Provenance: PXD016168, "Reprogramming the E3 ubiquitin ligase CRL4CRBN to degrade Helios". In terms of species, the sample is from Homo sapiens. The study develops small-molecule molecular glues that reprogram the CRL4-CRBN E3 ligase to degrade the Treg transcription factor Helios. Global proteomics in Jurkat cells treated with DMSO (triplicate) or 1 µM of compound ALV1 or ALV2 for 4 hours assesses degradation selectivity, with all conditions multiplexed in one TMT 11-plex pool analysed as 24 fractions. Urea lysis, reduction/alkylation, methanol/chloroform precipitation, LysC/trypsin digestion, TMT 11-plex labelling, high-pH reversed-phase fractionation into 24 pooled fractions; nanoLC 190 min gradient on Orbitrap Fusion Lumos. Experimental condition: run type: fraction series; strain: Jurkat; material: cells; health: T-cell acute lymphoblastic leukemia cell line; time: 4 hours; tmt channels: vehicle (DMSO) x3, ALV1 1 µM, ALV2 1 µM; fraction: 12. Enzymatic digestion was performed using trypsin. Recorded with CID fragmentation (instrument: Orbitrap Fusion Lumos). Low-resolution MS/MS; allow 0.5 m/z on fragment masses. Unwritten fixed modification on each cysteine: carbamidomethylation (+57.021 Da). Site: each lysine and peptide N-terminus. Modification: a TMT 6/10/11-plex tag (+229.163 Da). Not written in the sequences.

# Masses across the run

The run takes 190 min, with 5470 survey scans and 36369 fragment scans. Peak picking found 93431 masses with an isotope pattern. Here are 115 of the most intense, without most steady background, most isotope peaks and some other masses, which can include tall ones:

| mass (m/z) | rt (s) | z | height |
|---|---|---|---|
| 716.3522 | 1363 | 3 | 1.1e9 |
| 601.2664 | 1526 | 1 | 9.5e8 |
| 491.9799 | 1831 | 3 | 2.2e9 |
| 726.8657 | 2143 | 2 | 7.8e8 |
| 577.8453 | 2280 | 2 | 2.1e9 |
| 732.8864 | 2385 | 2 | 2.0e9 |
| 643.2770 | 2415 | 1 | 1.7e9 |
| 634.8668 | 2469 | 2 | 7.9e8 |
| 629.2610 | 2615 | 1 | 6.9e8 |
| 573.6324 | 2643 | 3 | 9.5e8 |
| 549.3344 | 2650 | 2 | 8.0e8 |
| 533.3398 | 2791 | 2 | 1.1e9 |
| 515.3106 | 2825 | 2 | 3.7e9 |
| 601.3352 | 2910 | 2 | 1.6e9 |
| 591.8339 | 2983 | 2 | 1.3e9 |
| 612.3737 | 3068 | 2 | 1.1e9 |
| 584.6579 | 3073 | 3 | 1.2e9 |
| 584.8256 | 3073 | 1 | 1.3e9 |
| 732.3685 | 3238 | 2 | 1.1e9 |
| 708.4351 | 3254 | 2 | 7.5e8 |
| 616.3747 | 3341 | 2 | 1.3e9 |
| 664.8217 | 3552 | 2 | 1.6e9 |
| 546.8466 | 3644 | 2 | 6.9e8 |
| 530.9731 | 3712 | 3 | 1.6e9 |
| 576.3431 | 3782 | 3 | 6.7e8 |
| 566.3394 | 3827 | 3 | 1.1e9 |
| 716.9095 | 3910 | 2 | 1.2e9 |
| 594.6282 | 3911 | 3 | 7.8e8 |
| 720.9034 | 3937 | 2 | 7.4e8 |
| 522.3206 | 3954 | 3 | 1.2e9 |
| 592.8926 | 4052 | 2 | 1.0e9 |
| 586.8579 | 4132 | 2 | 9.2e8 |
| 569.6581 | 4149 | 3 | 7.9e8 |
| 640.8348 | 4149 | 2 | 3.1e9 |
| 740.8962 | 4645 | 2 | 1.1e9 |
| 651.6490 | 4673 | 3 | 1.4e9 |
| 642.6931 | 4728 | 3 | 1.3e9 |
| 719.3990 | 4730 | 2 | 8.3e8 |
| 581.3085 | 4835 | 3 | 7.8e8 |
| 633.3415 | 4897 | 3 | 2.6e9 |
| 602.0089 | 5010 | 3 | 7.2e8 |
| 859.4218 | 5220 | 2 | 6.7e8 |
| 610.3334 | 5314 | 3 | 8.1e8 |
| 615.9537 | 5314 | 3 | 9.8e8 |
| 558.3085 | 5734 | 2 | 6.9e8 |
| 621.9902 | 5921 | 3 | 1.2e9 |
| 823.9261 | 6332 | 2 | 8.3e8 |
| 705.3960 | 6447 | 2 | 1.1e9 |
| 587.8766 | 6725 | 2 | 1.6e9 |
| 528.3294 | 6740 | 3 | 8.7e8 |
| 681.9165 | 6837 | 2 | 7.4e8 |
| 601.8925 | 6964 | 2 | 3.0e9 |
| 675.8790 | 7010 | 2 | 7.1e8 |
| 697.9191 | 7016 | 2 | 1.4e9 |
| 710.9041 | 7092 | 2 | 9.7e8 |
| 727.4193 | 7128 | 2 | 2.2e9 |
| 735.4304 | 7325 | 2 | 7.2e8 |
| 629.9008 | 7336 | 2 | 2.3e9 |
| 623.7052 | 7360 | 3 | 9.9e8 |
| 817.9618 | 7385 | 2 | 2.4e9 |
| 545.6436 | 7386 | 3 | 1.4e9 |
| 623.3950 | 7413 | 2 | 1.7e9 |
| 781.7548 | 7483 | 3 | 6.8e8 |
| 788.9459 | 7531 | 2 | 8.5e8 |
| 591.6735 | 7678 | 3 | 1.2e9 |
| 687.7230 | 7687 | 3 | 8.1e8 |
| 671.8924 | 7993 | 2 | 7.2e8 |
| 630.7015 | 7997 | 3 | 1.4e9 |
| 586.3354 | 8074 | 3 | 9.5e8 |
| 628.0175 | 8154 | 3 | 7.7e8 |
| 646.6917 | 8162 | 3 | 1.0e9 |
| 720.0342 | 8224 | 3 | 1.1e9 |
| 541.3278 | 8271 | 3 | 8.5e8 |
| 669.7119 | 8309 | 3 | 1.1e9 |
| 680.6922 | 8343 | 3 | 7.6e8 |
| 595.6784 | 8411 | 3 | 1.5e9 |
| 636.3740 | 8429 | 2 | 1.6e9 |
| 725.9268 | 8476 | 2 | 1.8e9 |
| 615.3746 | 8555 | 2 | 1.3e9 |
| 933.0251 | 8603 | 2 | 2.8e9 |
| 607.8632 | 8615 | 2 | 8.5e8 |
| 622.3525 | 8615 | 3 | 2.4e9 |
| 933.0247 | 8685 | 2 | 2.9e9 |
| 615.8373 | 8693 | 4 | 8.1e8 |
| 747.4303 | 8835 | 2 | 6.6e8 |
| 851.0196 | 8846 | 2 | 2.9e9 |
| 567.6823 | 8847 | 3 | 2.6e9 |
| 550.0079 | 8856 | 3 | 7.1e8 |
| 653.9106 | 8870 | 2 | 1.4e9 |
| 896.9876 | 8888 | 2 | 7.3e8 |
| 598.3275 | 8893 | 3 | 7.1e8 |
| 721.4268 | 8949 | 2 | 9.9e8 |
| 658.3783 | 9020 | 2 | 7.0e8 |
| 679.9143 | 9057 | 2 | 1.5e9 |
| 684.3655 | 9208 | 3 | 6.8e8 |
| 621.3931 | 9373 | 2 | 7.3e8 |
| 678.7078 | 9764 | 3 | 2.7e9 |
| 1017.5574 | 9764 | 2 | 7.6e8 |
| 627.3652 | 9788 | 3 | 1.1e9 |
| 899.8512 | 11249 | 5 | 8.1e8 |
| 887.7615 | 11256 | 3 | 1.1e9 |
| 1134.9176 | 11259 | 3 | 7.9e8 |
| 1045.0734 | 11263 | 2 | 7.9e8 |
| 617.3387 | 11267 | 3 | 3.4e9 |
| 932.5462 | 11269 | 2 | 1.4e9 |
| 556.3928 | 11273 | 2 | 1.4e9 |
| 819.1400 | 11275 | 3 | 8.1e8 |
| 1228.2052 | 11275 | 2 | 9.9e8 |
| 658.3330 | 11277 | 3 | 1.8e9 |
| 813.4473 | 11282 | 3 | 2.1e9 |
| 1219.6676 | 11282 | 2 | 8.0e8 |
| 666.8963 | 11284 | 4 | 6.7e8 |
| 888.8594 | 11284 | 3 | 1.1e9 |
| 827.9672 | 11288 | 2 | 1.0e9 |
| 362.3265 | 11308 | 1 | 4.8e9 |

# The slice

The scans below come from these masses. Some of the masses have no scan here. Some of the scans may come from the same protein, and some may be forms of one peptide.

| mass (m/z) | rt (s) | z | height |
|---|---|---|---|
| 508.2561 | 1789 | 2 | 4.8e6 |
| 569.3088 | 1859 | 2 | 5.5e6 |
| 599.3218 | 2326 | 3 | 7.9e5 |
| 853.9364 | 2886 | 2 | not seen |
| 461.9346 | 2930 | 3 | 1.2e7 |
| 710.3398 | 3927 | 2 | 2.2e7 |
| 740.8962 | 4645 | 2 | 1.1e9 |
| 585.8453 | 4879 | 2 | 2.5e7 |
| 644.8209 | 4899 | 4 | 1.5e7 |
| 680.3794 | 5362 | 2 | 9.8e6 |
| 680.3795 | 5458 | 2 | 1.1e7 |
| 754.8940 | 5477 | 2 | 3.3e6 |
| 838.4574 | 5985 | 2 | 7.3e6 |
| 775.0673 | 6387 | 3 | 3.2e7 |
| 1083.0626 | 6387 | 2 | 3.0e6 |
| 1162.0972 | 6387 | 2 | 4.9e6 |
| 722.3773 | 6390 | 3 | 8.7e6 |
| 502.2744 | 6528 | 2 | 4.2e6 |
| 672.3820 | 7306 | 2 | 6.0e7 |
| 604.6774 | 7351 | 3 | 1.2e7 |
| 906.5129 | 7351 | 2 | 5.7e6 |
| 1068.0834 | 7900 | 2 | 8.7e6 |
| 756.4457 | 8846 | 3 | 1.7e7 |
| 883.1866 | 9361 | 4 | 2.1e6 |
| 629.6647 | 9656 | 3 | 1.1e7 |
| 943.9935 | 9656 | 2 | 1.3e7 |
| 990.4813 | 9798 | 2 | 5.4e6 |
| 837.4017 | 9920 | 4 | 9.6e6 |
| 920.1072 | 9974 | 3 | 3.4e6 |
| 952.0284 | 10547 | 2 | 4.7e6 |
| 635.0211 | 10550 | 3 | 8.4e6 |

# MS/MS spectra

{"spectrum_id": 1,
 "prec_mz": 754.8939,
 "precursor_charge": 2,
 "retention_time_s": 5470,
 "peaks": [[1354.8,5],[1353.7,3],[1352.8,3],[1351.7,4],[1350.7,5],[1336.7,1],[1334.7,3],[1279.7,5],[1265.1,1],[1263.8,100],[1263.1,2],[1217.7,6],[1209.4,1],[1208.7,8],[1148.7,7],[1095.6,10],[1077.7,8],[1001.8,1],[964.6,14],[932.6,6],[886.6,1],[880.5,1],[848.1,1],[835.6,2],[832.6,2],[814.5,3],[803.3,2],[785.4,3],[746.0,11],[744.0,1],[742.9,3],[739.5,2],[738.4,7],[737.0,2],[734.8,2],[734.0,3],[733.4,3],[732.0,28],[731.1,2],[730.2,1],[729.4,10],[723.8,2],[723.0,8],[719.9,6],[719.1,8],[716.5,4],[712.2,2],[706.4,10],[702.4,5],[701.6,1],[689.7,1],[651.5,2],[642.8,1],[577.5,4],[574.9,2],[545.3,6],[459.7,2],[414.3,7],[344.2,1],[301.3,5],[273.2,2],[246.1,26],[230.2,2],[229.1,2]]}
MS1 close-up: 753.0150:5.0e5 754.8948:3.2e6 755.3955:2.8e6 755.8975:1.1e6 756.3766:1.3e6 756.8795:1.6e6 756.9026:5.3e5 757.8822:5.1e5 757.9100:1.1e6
Identified fragments:
y2	246.1
y5	545.3
y8	932.6
y9	1095.6
y10	1208.7
b1	301.3
b3	577.5
b4	706.4
b5	835.6
b6	964.6
b8	1148.7
b9	1263.8
b10	1334.7
y7-H2O	785.4
parent-H2O++	746.0
Matches:
- ALYET[+27.9949]ELADAR (confidence 90%)
Protein: Lamin-B1 (LMNB1, P20700)

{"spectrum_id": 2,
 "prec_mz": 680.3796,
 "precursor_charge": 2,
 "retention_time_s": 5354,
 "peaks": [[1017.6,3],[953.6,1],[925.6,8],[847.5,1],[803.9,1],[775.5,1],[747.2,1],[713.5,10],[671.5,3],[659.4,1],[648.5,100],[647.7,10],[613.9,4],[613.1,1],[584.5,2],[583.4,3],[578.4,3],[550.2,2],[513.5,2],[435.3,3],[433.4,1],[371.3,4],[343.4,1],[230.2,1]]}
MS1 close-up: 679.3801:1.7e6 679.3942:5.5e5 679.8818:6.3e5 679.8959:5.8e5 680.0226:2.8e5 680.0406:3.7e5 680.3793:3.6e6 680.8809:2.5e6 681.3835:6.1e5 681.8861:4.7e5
Identified fragments:
y3	435.3
y4	550.2
y9	1017.6
b1	343.4
b3	513.5
b5	713.5
b7	925.6
parent-H2O++	671.5
Matches:
- LGLAEPDM[+15.9949]LR (confidence 99%)
Protein: Origin recognition complex subunit 6 (ORC6, Q9Y5N6)

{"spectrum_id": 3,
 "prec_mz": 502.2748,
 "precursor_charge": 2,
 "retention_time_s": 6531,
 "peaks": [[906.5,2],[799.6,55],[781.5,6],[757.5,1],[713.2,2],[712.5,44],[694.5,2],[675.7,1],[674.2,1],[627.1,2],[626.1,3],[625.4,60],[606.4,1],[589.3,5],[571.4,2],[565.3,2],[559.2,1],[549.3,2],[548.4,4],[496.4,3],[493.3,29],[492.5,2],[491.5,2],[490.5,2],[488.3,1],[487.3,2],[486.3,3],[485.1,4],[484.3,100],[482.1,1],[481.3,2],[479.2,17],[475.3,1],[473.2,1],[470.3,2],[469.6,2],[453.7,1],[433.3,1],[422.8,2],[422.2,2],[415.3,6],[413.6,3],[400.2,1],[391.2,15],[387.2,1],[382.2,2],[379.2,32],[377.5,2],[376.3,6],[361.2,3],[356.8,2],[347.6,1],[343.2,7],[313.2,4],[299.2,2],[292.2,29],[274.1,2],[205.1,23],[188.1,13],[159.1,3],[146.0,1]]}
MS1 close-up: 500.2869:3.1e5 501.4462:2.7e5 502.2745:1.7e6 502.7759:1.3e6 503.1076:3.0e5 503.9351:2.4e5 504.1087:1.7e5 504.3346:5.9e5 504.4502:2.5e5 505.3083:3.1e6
Identified fragments:
y1	205.1
y2	292.2
y3	379.2
y5	589.3
b2	415.3
b4	625.4
b5	712.5
b6	799.6
y1-NH3	188.1
y3-H2O	361.2
b5-H2O	694.5
b6-H2O	781.5
a3	484.3
parent-H2O++	493.3
imm(W)	159.1
Matches:
- ANPISSW (confidence 99%)
Protein: UPF0538 protein C2orf76 (C2orf76, Q3KRA6)

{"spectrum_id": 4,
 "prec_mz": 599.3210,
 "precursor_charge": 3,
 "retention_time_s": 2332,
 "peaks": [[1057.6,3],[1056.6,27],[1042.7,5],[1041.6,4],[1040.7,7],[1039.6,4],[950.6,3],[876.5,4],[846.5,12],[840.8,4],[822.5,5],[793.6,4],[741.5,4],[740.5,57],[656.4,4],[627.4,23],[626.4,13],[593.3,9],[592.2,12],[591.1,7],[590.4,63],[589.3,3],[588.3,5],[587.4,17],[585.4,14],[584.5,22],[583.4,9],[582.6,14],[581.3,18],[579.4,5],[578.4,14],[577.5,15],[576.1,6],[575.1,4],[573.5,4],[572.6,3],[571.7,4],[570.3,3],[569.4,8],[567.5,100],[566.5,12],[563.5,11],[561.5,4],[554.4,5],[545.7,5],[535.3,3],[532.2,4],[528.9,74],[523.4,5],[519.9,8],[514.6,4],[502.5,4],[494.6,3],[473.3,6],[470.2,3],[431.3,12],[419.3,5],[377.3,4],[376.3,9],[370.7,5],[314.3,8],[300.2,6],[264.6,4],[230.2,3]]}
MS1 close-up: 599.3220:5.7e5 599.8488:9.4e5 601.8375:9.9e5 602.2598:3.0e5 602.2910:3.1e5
Identified fragments: no assignments
Matches: not identified

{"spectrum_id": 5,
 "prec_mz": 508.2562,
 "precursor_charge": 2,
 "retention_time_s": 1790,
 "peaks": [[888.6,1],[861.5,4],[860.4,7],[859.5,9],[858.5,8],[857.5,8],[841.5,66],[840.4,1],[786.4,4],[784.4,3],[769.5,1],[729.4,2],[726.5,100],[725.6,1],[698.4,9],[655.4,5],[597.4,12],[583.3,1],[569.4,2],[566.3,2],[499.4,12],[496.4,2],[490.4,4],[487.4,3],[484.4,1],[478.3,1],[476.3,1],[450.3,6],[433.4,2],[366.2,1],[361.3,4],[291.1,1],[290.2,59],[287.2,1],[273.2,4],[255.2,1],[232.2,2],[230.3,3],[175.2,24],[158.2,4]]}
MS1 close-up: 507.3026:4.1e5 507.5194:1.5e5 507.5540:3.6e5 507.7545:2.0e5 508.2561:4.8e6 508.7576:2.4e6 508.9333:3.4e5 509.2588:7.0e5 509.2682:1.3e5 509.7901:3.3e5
Identified fragments: no assignments
Matches: no confident match

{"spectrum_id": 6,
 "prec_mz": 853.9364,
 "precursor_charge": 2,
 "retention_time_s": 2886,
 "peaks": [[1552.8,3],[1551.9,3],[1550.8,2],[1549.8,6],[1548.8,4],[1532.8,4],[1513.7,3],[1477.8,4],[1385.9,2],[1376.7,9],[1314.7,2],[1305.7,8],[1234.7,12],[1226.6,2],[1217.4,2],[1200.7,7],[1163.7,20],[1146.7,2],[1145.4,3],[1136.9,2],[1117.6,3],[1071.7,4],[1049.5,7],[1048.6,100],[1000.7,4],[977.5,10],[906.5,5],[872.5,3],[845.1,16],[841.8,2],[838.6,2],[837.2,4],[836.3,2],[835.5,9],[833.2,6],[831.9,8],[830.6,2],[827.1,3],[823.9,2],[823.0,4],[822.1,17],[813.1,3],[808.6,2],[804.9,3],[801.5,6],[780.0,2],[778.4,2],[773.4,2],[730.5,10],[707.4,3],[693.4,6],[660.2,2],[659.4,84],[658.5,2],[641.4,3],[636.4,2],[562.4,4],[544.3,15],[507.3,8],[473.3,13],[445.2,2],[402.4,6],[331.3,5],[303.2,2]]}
Identified fragments:
y4	507.3
y5	636.4
y6	707.4
y7	778.4
y8	835.5
y9	906.5
y10	977.5
y11	1048.6
y12	1163.7
y13	1234.7
y14	1305.7
y15	1376.7
b1	331.3
b2	402.4
b3	473.3
b4	544.3
b5	659.4
b6	730.5
b7	801.5
b8	872.5
b10	1000.7
b11	1071.7
b12	1200.7
b13	1314.7
b14	1385.9
b15	1532.8
b5-H2O	641.4
a1	303.2
parent-H2O++	845.1
y8 iso1	836.3
y11 iso1	1049.5
Matches:
- TAAAN[+0.9840]AAAGAAENAFR (confidence 98%)
Protein: Secretory carrier-associated membrane protein 3 (SCAMP3, O14828)

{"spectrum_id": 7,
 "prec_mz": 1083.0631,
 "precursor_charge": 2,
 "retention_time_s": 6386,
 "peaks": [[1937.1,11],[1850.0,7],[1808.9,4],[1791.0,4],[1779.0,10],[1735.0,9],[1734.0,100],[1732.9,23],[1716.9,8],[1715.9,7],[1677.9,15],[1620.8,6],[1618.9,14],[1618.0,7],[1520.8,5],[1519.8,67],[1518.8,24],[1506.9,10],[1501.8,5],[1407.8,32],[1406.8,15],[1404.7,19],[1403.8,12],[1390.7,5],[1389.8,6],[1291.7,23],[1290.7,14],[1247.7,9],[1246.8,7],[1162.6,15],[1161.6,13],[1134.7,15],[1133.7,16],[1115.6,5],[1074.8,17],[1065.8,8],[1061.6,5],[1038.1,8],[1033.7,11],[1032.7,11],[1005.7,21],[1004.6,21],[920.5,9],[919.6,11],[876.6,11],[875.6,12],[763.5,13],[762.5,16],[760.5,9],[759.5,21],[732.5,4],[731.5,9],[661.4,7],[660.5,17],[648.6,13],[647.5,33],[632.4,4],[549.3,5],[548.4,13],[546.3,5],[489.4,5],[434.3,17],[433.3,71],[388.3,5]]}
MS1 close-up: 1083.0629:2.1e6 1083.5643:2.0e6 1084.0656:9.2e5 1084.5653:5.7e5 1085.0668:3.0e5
Identified fragments:
y2	433.3
y3	548.4
y4	647.5
y5	762.5
y6	875.6
y7	1004.6
y8	1133.7
y9	1246.8
y10	1406.8
b2	388.3
b3	489.4
b4	546.3
b5	660.5
b6	759.5
b7	919.6
b8	1032.7
b9	1161.6
b10	1290.7
b11	1403.8
b12	1518.8
b13	1618.0
b14	1732.9
y8-H2O	1115.6
y10-NH3	1389.8
b12-NH3	1501.8
b14-NH3	1715.9
a5	632.4
a6	731.5
y2 iso1	434.3
y3 iso1	549.3
y4 iso1	648.6
b5 iso1	661.4
b6 iso1	760.5
y10-NH3 iso1	1390.7
b14-NH3 iso1	1716.9
Matches:
- SATGNVCIEEIDVDGK (confidence 99%)
Protein: Lamin-B1 (LMNB1, P20700)

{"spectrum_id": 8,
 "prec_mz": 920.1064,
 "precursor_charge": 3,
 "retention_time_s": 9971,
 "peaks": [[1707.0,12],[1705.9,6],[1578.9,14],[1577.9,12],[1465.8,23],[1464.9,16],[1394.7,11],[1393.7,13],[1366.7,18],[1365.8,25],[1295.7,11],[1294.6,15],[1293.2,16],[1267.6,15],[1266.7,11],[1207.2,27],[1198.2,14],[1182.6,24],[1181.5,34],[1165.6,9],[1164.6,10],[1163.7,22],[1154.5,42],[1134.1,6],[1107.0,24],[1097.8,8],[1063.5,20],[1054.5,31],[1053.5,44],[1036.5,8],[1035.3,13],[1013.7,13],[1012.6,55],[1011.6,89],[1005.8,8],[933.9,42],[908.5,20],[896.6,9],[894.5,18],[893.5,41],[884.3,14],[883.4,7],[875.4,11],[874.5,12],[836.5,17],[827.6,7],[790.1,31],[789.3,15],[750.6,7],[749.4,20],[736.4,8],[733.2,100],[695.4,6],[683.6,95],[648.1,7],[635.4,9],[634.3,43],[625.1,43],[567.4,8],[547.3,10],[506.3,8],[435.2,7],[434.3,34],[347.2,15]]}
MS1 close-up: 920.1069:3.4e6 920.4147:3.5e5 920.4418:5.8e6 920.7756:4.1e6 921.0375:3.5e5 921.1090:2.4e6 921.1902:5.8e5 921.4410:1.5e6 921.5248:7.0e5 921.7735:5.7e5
Identified fragments:
y3	347.2
y4	434.3
y5	547.3
y6	634.3
y7	749.4
y8	836.5
y9	893.5
y10	1053.5
y11	1181.5
y12	1294.6
y12++	648.1
y13	1393.7
y17++	874.5
b4	736.4
b5	883.4
b6	1011.6
b6++	506.3
b9	1266.7
b10	1365.8
b10++	683.6
b11	1464.9
b11++	733.2
b12	1577.9
b12++	789.3
b13	1705.9
b14++	933.9
b16++	1005.8
b17++	1063.5
b18-H2O++	1097.8
y4 iso1	435.2
y6 iso1	635.4
y9 iso1	894.5
b6 iso1	1012.6
y10 iso1	1054.5
y11 iso1	1182.6
y12 iso1	1295.7
b10 iso1	1366.7
y13 iso1	1394.7
b12 iso1	1578.9
Matches:
- VM[+15.9949]EMFQPSAVVLQCGSDSLSGDR (confidence 55%)
- VMEM[+15.9949]FQPSAVVLQCGSDSLSGDR (confidence 45%)
Positional isomers that this scan does not fully resolve.
Protein: Histone deacetylase 1 (HDAC1, Q13547)

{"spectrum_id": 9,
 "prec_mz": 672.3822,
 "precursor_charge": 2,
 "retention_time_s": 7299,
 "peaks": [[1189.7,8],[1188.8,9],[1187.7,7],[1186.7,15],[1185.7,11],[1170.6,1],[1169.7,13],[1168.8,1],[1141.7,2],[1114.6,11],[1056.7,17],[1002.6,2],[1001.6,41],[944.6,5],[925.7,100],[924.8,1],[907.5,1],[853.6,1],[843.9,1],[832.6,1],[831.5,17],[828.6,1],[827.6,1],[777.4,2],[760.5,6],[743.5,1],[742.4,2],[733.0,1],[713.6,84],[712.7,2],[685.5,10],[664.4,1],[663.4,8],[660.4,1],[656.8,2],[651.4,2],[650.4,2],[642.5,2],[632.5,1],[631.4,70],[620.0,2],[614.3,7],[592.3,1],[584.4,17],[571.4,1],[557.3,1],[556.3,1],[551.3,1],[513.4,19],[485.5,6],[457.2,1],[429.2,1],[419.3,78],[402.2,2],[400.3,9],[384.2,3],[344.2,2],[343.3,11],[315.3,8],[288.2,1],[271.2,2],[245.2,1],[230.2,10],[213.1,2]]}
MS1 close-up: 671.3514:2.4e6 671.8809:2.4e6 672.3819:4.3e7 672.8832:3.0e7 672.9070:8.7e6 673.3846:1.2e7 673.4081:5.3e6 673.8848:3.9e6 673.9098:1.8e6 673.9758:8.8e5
Against scan 2, the neutral mass is about 15.99 Da lighter. Recurring here: scan 2's b1, b3, b5 and b7. Shifted by that mass: scan 2's y3 to 419.3, y9 to 1001.6.
Identified fragments:
y3	419.3
y5	631.4
y6	760.5
y7	831.5
y8	944.6
y9	1001.6
b1	343.3
b2	400.3
b3	513.4
b4	584.4
b5	713.6
b7	925.7
b8	1056.7
b9	1169.7
y3-NH3	402.2
y5-NH3	614.3
a1	315.3
a3	485.5
a5	685.5
parent-H2O++	663.4
y5 iso1	632.5
y7 iso1	832.6
y9 iso1	1002.6
b9 iso1	1170.6
Matches:
- LGLAEPDMLR (confidence 99%)
Protein: Origin recognition complex subunit 6 (ORC6, Q9Y5N6)

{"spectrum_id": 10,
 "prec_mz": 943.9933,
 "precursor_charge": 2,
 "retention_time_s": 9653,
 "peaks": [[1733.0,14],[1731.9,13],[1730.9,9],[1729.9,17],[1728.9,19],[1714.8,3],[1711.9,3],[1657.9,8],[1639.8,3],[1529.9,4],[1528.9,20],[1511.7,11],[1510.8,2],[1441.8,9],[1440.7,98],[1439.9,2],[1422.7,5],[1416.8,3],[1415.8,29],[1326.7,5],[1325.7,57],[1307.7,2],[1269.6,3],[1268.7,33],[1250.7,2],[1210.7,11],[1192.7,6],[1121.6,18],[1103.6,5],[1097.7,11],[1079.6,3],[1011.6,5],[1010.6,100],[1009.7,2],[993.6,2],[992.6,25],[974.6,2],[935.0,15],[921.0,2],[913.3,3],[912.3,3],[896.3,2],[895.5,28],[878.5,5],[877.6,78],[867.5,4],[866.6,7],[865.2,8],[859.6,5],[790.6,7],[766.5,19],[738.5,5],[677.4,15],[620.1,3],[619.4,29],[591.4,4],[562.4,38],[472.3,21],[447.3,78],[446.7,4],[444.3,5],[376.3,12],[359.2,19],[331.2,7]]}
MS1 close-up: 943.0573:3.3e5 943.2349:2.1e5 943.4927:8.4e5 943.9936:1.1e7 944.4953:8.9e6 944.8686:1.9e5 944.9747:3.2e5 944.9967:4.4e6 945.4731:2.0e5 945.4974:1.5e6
Identified fragments:
y1	376.3
y2	447.3
y3	562.4
y4	677.4
y5	790.6
y6	877.6
y7	992.6
y8	1121.6
y9	1268.7
y10	1415.8
y11	1528.9
b1	359.2
b2	472.3
b3	619.4
b4	766.5
b5	895.5
b6	1010.6
b7	1097.7
b8	1210.7
b9	1325.7
b10	1440.7
b11	1511.7
y6-H2O	859.6
y7-H2O	974.6
y8-H2O	1103.6
y9-H2O	1250.7
y11-H2O	1510.8
b7-H2O	1079.6
b8-H2O	1192.7
b9-H2O	1307.7
b10-H2O	1422.7
a1	331.2
a2	444.3
a3	591.4
a4	738.5
parent-H2O++	935.0
b5 iso1	896.3
y7 iso1	993.6
b6 iso1	1011.6
y9 iso1	1269.6
b9 iso1	1326.7
y10 iso1	1416.8
b10 iso1	1441.8
y11 iso1	1529.9
Matches:
- ELFFEDSIDDAK (confidence 99%)
Protein: CCR4-NOT transcription complex subunit 8 (CNOT8, Q9UFF9)

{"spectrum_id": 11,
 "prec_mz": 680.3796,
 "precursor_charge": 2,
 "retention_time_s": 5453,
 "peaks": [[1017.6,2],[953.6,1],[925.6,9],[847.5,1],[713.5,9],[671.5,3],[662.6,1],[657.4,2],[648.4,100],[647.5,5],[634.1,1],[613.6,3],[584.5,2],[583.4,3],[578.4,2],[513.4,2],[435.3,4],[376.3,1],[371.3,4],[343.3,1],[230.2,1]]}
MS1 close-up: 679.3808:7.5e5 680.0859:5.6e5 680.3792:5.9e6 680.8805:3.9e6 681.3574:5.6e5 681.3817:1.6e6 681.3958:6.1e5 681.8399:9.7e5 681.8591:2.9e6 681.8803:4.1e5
The same precursor as scan 2, but 2 min later. The peaks in common include scan 2's b1, b3, b5, b7, y3 and y9.
Identified fragments:
y3	435.3
y5	647.5
y9	1017.6
b1	343.3
b3	513.4
b5	713.5
b7	925.6
parent-H2O++	671.5
Matches:
- LGLAEPDM[+15.9949]LR (confidence 99%)
Protein: Origin recognition complex subunit 6 (ORC6, Q9Y5N6)

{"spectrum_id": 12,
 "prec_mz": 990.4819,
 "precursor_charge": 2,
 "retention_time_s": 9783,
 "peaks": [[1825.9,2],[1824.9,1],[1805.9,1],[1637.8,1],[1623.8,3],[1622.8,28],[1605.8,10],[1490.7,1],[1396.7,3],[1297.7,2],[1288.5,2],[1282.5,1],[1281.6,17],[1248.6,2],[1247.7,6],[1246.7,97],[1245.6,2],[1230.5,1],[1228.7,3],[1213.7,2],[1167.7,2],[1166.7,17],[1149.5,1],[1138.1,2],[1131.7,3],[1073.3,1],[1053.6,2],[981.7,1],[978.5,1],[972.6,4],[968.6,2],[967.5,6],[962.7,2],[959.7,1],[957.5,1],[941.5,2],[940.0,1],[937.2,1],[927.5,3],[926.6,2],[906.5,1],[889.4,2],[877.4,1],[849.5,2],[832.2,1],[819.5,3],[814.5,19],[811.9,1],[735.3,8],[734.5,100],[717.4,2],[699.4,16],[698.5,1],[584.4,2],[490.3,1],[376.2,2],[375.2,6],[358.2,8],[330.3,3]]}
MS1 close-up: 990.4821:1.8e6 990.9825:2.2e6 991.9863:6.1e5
Identified fragments:
y3	375.2
y6	734.5
y10	1166.7
y11	1281.6
y12	1396.7
y14	1622.8
b3	584.4
b4	699.4
b5	814.5
b6	927.5
b8	1131.7
b9	1246.7
b12	1605.8
b14	1805.9
b7-NH3	967.5
b9-H2O	1228.7
a1	330.3
y3 iso1	376.2
y6 iso1	735.3
b7-NH3 iso1	968.6
y10 iso1	1167.7
b9 iso1	1247.7
y11 iso1	1282.5
y14 iso1	1623.8
Matches:
- QPEDDLGFDPFDVTR (confidence 99%)
Protein: Isoform 4 of CCR4-NOT transcription complex subunit 4 (CNOT4, O95628-4) (or a close relative)

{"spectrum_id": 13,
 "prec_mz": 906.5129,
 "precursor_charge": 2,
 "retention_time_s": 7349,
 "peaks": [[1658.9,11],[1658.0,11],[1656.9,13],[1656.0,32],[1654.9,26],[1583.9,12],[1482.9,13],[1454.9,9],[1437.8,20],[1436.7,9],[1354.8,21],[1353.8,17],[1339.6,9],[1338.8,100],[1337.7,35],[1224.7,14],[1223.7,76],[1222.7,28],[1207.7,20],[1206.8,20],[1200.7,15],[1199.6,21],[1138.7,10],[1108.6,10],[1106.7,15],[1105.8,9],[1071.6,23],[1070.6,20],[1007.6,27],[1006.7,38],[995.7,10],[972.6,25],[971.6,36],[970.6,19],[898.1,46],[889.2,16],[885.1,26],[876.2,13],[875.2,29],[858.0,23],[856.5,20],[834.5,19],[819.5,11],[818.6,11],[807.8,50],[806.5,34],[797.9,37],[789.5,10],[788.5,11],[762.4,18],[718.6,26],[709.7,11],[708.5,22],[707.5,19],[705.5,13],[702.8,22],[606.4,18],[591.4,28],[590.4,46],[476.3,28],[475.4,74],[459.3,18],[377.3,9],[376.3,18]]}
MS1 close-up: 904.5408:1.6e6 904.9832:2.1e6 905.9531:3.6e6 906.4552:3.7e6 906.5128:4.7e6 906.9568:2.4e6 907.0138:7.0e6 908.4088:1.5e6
Identified fragments:
y1	376.3
y2	475.4
y3	590.4
y4	705.5
y5	818.6
y7	1006.7
y8	1105.8
y9	1206.8
y10	1353.8
b2	459.3
b3	606.4
b4	707.5
b5	806.5
b9	1222.7
b10	1337.7
b11	1436.7
b5-H2O	788.5
y2 iso1	476.3
y7 iso1	1007.6
Matches:
- TQFTVSTLDDVK (confidence 99%)
Protein: S phase cyclin A-associated protein in the endoplasmic reticulum (SCAPER, Q9BY12)

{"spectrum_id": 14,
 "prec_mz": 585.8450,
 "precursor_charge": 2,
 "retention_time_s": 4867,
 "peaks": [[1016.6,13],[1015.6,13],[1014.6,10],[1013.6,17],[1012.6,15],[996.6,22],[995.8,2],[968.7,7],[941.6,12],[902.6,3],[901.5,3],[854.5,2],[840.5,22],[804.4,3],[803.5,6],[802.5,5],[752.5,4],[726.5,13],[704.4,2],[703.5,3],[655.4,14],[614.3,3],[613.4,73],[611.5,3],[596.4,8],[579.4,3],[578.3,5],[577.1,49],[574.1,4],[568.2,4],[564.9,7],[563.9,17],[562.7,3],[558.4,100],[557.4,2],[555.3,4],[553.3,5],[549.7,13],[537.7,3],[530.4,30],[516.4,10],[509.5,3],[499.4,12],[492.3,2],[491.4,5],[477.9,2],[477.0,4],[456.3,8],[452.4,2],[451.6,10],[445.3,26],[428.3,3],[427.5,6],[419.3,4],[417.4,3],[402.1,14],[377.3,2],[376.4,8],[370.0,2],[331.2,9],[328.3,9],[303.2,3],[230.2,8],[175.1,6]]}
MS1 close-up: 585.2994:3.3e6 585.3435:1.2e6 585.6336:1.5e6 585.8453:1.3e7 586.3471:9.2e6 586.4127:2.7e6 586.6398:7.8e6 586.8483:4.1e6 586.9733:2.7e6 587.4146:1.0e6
Identified fragments:
y1	175.1
y3	419.3
y4	516.4
y5	613.4
y6	726.5
y7	840.5
b1	331.2
b2	445.3
b3	558.4
b4	655.4
b5	752.5
b7	996.6
y4-NH3	499.4
y5-NH3	596.4
a1	303.2
a2	417.4
a3	530.4
a7	968.7
parent-H2O++	577.1
y5 iso1	614.3
Matches:
- TNLPPPFR (confidence 99%)
Protein: UPF0538 protein C2orf76 (C2orf76, Q3KRA6)

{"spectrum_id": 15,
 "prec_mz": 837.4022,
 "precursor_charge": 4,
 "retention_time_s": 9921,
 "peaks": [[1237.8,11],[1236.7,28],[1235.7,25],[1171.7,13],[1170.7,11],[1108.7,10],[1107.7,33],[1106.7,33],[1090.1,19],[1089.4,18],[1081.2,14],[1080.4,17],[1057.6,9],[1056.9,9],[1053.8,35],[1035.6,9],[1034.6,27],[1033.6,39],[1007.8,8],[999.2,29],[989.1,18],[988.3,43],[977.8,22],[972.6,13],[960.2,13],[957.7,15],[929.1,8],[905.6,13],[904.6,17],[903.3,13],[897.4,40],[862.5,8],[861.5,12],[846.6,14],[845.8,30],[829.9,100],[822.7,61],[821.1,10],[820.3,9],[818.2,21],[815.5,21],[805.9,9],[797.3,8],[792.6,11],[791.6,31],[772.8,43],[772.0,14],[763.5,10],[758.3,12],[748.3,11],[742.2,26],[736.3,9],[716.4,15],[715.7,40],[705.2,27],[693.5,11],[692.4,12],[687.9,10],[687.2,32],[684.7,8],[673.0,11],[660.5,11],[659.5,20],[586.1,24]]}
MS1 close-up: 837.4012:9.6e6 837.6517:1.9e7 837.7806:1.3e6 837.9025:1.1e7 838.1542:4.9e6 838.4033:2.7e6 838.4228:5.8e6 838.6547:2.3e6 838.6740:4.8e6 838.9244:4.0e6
Identified fragments:
y5	659.5
y7	861.5
y9	1033.6
y10	1170.7
y16++	903.3
y18++	988.3
b3	692.4
b4	791.6
b5	904.6
b7	1106.7
b8	1235.7
b9++	687.2
b10++	715.7
b11++	772.0
b16++	1007.8
b17++	1089.4
y5 iso1	660.5
b4 iso1	792.6
y7 iso1	862.5
y9 iso1	1034.6
Matches:
- FWEVISDEHGIDPTGTYHGDSDLQ[+0.9840]LER (confidence 90%)
Protein: Tubulin beta-4B chain (TUBB4B, P68371) (or a close relative)

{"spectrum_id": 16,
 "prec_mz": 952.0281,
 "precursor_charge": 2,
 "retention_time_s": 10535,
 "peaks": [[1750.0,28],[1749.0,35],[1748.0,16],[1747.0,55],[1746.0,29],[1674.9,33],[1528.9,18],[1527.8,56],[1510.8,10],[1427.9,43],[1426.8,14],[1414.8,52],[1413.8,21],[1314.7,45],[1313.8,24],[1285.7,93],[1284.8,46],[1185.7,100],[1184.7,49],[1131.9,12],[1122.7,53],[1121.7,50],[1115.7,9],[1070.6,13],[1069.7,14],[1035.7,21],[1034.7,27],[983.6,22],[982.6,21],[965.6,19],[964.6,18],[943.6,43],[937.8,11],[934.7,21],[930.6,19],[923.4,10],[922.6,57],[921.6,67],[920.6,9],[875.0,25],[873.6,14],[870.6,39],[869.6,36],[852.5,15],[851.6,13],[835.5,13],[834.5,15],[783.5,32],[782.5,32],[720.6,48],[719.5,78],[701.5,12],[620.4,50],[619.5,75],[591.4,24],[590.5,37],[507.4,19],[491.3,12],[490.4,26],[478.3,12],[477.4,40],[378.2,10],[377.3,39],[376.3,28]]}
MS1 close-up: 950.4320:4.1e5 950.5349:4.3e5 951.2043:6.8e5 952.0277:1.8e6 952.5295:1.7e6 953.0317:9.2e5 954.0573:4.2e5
Identified fragments:
y1	376.3
y2	477.4
y3	590.5
y4	719.5
y5	834.5
y6	921.6
y7	1034.7
y8	1121.7
y9	1284.8
y10	1413.8
b1	377.3
b2	490.4
b3	619.5
b4	782.5
b5	869.6
b6	982.6
b7	1069.7
b8	1184.7
b9	1313.8
b10	1426.8
b11	1527.8
y4-H2O	701.5
b5-H2O	851.6
b5-NH3	852.5
b6-H2O	964.6
b1 iso1	378.2
y2 iso1	478.3
b2 iso1	491.3
y7 iso1	1035.7
b11 iso1	1528.9
Matches:
- FLEYSISDEITK (confidence 99%)
Protein: Mini-chromosome maintenance complex-binding protein (MCMBP, Q9BTE3)

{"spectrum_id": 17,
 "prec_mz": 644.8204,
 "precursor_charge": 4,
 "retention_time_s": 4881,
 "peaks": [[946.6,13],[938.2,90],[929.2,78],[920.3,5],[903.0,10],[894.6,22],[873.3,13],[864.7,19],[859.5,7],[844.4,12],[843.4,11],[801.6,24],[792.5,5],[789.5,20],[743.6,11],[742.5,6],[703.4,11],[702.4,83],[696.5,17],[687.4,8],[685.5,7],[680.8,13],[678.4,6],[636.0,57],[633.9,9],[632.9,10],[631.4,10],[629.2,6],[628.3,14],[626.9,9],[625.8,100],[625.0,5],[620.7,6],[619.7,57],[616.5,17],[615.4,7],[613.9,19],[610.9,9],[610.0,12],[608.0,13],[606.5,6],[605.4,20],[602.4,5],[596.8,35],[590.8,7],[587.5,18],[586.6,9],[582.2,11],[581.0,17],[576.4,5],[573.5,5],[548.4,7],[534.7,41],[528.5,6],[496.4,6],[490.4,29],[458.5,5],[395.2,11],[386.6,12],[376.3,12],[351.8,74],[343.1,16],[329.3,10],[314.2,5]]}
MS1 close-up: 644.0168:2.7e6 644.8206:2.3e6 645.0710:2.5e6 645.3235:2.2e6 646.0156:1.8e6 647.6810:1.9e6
Identified fragments:
y1	376.3
y2	490.4
y3	605.4
y4	702.4
y4++	351.8
y5	789.5
y5++	395.2
y13++	903.0
y14++	946.6
b3	548.4
b10++	687.4
b12++	801.6
b12+++	534.7
b13+++	596.8
b14++	938.2
b14+++	625.8
b9-H2O++	610.0
b10-H2O++	678.4
b12-H2O++	792.5
b14-H2O++	929.2
y3 iso1	606.5
y4 iso1	703.4
Matches:
- CTGHSSYITHLDWSPDNK (confidence 99%)
Protein: Echinoderm microtubule-associated protein-like 4 (EML4, Q9HC35)

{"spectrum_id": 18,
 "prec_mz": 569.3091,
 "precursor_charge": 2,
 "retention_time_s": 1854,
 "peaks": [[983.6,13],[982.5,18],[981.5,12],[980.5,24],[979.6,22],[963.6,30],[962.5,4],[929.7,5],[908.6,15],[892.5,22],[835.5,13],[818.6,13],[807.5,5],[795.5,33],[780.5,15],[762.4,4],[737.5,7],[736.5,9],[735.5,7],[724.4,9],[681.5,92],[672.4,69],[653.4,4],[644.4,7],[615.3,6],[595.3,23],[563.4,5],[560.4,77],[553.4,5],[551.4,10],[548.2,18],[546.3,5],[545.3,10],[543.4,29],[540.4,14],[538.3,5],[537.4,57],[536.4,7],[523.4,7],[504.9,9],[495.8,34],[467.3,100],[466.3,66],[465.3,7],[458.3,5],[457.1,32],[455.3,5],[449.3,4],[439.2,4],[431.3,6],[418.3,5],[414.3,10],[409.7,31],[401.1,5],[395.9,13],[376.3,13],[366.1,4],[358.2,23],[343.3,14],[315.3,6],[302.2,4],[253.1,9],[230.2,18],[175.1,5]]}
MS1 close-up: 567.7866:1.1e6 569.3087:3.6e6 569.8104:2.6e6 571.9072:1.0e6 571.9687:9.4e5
Identified fragments:
y1	175.1
y4	466.3
y5	595.3
y6	724.4
y7	795.5
b1	343.3
b2	414.3
b3	543.4
b4	672.4
b5	835.5
b6	892.5
b7	963.6
y4-NH3	449.3
a1	315.3
a4	644.4
a5	807.5
parent-H2O++	560.4
Matches:
- LAEEYGAR (confidence 99%)
Protein: DNA-binding protein SMUBP-2 (IGHMBP2, P38935)

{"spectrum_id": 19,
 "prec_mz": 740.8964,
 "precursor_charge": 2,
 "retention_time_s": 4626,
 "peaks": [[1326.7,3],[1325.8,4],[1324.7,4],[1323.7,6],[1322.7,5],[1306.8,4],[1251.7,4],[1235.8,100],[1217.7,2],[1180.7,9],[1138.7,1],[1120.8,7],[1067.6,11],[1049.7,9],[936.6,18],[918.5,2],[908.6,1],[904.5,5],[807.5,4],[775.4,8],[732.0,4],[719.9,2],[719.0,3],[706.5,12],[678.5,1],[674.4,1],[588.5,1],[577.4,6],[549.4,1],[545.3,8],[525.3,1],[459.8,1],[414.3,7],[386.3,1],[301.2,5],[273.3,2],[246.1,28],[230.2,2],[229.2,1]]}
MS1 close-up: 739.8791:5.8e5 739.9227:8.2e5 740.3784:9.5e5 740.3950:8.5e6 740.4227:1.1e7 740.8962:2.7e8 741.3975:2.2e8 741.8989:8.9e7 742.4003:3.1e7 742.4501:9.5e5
Against scan 1, the neutral mass is about 28.00 Da lighter. Shared peaks include scan 1's b1, b3, b4, y2 and y5. Moved by the same mass: scan 1's b5 to 807.5, b6 to 936.6, b8 to 1120.8, b9 to 1235.8, b10 to 1306.8.
Identified fragments:
y2	246.1
y5	545.3
y7	775.4
y8	904.5
y9	1067.6
y10	1180.7
b1	301.2
b2	414.3
b3	577.4
b4	706.5
b5	807.5
b6	936.6
b7	1049.7
b8	1120.8
b9	1235.8
b10	1306.8
y2-NH3	229.2
b6-H2O	918.5
b9-H2O	1217.7
a1	273.3
a2	386.3
a3	549.4
parent-H2O++	732.0
Matches:
- ALYETELADAR (confidence 99%)
Protein: Lamin-B1 (LMNB1, P20700)

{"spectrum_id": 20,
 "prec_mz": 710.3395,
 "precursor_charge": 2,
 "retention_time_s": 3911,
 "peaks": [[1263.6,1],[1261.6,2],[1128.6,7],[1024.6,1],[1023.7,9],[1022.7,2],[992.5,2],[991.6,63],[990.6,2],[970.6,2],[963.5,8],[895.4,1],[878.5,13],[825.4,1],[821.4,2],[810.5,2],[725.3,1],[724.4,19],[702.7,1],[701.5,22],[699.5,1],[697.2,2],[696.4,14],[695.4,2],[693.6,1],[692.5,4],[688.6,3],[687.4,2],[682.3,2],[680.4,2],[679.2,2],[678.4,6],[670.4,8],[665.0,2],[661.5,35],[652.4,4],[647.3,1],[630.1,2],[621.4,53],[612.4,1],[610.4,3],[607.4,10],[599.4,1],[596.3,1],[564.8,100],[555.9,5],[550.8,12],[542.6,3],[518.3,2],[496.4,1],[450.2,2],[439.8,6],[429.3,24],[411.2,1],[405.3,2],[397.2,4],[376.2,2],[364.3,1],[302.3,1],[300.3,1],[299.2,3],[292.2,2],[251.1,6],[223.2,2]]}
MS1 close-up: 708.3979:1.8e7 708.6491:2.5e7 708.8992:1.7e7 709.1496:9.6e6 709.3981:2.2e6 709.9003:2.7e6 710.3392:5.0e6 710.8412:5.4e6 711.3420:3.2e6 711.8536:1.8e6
Identified fragments:
y2	292.2
y3	429.3
y6	696.4
b3	610.4
b4	724.4
b6	878.5
b7	991.6
b8	1128.6
b8++	564.8
b9++	621.4
y6-H2O	678.4
a7	963.5
parent-H2O++	701.5
b4 iso1	725.3
b7 iso1	992.5
Matches:
- GYCNPGIHLC (confidence 99%)
Protein: Zinc finger CCCH-type antiviral protein 1 (ZC3HAV1, Q7Z2W4)

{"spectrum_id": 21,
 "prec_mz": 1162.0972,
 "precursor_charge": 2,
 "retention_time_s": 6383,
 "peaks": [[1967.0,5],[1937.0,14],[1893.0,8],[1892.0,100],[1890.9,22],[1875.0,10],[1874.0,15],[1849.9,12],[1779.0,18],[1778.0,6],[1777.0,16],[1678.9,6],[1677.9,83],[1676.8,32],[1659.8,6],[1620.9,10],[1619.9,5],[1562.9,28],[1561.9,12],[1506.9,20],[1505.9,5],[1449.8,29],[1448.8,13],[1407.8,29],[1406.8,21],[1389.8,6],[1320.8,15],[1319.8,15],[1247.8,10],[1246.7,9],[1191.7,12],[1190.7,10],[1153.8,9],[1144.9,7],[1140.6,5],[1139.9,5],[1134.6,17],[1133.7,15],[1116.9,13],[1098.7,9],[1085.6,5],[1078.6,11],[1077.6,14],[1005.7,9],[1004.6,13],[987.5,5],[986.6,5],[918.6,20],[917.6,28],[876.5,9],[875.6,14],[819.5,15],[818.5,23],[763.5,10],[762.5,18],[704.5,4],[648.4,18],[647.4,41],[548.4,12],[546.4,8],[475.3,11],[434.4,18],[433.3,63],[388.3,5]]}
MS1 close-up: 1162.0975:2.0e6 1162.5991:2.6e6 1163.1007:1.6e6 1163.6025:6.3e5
Relative to scan 7, this peptide measures about 158.07 Da heavier. The two peak together, so the shorter may have broken off the longer in the ion source. The peaks in common include scan 7's y2, y3, y5, y6, y7, y8, y9 and y10. Shifted by that mass: scan 7's b4 to 704.5 (b6 here), b5 to 818.5 (b7 here), b6 to 917.6 (b8 here), b7 to 1077.6 (b9 here), b8 to 1190.7 (b10 here).
Identified fragments:
y2	433.3
y3	548.4
y5	762.5
y6	875.6
y7	1004.6
y8	1133.7
y9	1246.7
y10	1406.8
y11	1505.9
y12	1619.9
y13	1676.8
b2	388.3
b3	475.3
b4	546.4
b6	704.5
b7	818.5
b8	917.6
b9	1077.6
b10	1190.7
b11	1319.8
b12	1448.8
b13	1561.9
b16	1890.9
y7-H2O	986.6
y7-NH3	987.5
y10-NH3	1389.8
b16-NH3	1874.0
y4 or b5	647.4
y2 iso1	434.4
y5 iso1	763.5
b7 iso1	819.5
y6 iso1	876.5
b8 iso1	918.6
y7 iso1	1005.7
b9 iso1	1078.6
b11 iso1	1320.8
b16-NH3 iso1	1875.0
Matches:
- SASATGNVCIEEIDVDGK (confidence 99%)
Protein: Lamin-B1 (LMNB1, P20700)

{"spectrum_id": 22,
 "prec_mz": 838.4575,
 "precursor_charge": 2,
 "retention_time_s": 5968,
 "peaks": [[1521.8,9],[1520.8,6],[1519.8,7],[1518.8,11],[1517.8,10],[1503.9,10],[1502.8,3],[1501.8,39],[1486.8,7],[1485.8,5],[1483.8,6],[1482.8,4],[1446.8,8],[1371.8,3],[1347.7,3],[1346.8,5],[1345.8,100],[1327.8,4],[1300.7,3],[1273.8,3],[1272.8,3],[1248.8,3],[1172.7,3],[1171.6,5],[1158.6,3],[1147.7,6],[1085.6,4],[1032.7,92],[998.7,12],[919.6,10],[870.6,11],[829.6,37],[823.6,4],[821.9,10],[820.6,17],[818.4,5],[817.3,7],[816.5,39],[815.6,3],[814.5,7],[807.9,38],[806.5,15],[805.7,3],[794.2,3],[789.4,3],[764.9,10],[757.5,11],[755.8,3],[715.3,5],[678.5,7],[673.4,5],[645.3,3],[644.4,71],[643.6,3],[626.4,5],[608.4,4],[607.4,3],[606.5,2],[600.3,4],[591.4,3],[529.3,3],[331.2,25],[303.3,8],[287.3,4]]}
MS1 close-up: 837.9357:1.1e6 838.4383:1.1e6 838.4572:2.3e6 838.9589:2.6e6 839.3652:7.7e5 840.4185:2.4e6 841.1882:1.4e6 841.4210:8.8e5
Identified fragments:
y5	591.4
y6	678.5
y7	806.5
y8	919.6
y9	1032.7
y10	1147.7
y11	1248.8
y12	1345.8
y12++	673.4
b1	331.2
b3	529.3
b4	644.4
b5	757.5
b6	870.6
b7	998.7
b8	1085.6
b9	1172.7
b10	1273.8
b12	1501.8
y7-NH3	789.4
y12-H2O	1327.8
b4-H2O	626.4
b12-H2O	1483.8
a1	303.3
parent-H2O++	829.6
b4 iso1	645.3
y12 iso1	1346.8
b12 iso1	1502.8
Matches:
- TPTDLLQSSTLDR (confidence 99%)
Protein: Isoform 4 of CCR4-NOT transcription complex subunit 4 (CNOT4, O95628-4) (or a close relative)

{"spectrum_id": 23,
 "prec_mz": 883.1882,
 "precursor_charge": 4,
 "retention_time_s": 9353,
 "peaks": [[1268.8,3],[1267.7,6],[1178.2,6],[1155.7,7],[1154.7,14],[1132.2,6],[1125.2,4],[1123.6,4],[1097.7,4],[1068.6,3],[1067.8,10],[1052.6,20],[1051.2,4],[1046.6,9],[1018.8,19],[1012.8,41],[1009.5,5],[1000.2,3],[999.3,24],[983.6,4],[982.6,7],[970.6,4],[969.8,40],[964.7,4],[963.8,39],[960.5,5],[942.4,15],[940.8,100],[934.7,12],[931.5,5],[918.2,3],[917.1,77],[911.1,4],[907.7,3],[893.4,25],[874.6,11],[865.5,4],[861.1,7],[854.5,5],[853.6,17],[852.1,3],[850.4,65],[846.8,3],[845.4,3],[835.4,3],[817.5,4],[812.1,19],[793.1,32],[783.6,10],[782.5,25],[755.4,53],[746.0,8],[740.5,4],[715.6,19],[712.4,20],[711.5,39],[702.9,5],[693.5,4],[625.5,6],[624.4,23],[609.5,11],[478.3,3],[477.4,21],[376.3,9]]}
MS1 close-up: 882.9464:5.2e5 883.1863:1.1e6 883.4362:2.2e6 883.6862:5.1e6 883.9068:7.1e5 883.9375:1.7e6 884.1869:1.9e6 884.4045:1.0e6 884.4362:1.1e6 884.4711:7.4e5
Identified fragments:
y1	376.3
y2	477.4
y3	624.4
y4	711.5
y5	782.5
y6	853.6
y7	982.6
y8	1097.7
y9	1154.7
y10	1267.7
y16++	1051.2
b6++	609.5
b8++	715.6
b10++	861.1
b11++	942.4
b12++	999.3
b13++	1067.8
b14++	1132.2
b14+++	755.4
b15+++	793.1
b16+++	812.1
b17+++	850.4
b18+++	893.4
b19+++	917.1
b20+++	940.8
b21+++	969.8
b22+++	1018.8
b23+++	1052.6
y4-H2O	693.5
y2 iso1	478.3
y3 iso1	625.5
y4 iso1	712.4
y5 iso1	783.6
y6 iso1	854.5
y7 iso1	983.6
y9 iso1	1155.7
y10 iso1	1268.8
Matches:
- NMQCPKPDCMYLHELGDEAASFTK (confidence 99%)
Protein: Isoform 4 of CCR4-NOT transcription complex subunit 4 (CNOT4, O95628-4) (or a close relative)

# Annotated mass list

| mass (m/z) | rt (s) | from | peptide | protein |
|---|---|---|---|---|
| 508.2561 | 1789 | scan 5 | unknown | - |
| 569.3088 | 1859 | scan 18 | LAEEYGAR | IGHMBP2 |
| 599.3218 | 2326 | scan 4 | unknown | - |
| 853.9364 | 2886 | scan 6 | TAAAN[+0.9840]AAAGAAENAFR | SCAMP3 |
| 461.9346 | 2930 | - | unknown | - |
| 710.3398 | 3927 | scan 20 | GYCNPGIHLC | ZC3HAV1 |
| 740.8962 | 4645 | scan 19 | ALYETELADAR | LMNB1 |
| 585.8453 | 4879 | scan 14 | TNLPPPFR | C2orf76 |
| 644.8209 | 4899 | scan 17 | CTGHSSYITHLDWSPDNK | EML4 |
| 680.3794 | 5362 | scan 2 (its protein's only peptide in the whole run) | LGLAEPDM[+15.9949]LR | ORC6 (rests on one peptide) |
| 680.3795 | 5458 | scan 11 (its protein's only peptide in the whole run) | LGLAEPDM[+15.9949]LR | ORC6 (rests on one peptide) |
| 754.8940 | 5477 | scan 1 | ALYET[+27.9949]ELADAR | LMNB1 |
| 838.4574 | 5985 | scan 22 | TPTDLLQSSTLDR | CNOT4 (or a close relative) |
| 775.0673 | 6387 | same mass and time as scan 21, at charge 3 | SASATGNVCIEEIDVDGK | LMNB1 |
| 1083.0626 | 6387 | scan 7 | SATGNVCIEEIDVDGK | LMNB1 |
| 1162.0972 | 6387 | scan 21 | SASATGNVCIEEIDVDGK | LMNB1 |
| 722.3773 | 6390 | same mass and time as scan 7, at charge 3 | SATGNVCIEEIDVDGK | LMNB1 |
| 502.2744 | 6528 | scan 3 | ANPISSW | C2orf76 |
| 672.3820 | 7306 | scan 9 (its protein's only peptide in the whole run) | LGLAEPDMLR | ORC6 (rests on one peptide) |
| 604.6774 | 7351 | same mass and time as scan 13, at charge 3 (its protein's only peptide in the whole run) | TQFTVSTLDDVK | SCAPER (rests on one peptide) |
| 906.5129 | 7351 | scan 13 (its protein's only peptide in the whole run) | TQFTVSTLDDVK | SCAPER (rests on one peptide) |
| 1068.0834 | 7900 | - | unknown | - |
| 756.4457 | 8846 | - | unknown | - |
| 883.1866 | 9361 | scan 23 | NMQCPKPDCMYLHELGDEAASFTK | CNOT4 (or a close relative) |
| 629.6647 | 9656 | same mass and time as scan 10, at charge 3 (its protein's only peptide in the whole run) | ELFFEDSIDDAK | CNOT8 (rests on one peptide) |
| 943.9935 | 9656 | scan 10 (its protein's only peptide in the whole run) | ELFFEDSIDDAK | CNOT8 (rests on one peptide) |
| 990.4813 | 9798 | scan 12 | QPEDDLGFDPFDVTR | CNOT4 (or a close relative) |
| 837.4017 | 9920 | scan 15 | FWEVISDEHGIDPTGTYHGDSDLQ[+0.9840]LER | TUBB4B (or a close relative) |
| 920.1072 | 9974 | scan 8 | VM[+15.9949]EMFQPSAVVLQCGSDSLSGDR (site uncertain) | HDAC1 |
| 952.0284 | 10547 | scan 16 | FLEYSISDEITK | MCMBP |
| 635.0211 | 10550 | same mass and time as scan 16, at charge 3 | FLEYSISDEITK | MCMBP |

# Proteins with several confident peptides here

- Scans 1, 7, 19 and 21: 3 peptides of Lamin-B1 (LMNB1, P20700). These scans cover residues 80-90 and 435-452 of its 586 residues.
- Scans 3 and 14: 2 peptides of UPF0538 protein C2orf76 (C2orf76, Q3KRA6). These scans cover residues 50-57 and 120-126 of its 126 residues.
- Scans 12, 22 and 23: 3 peptides of Isoform 4 of CCR4-NOT transcription complex subunit 4 (CNOT4, O95628-4). These scans cover residues 202-225, 398-412 and 629-641 of its 642 residues. Each could also come from a close relative.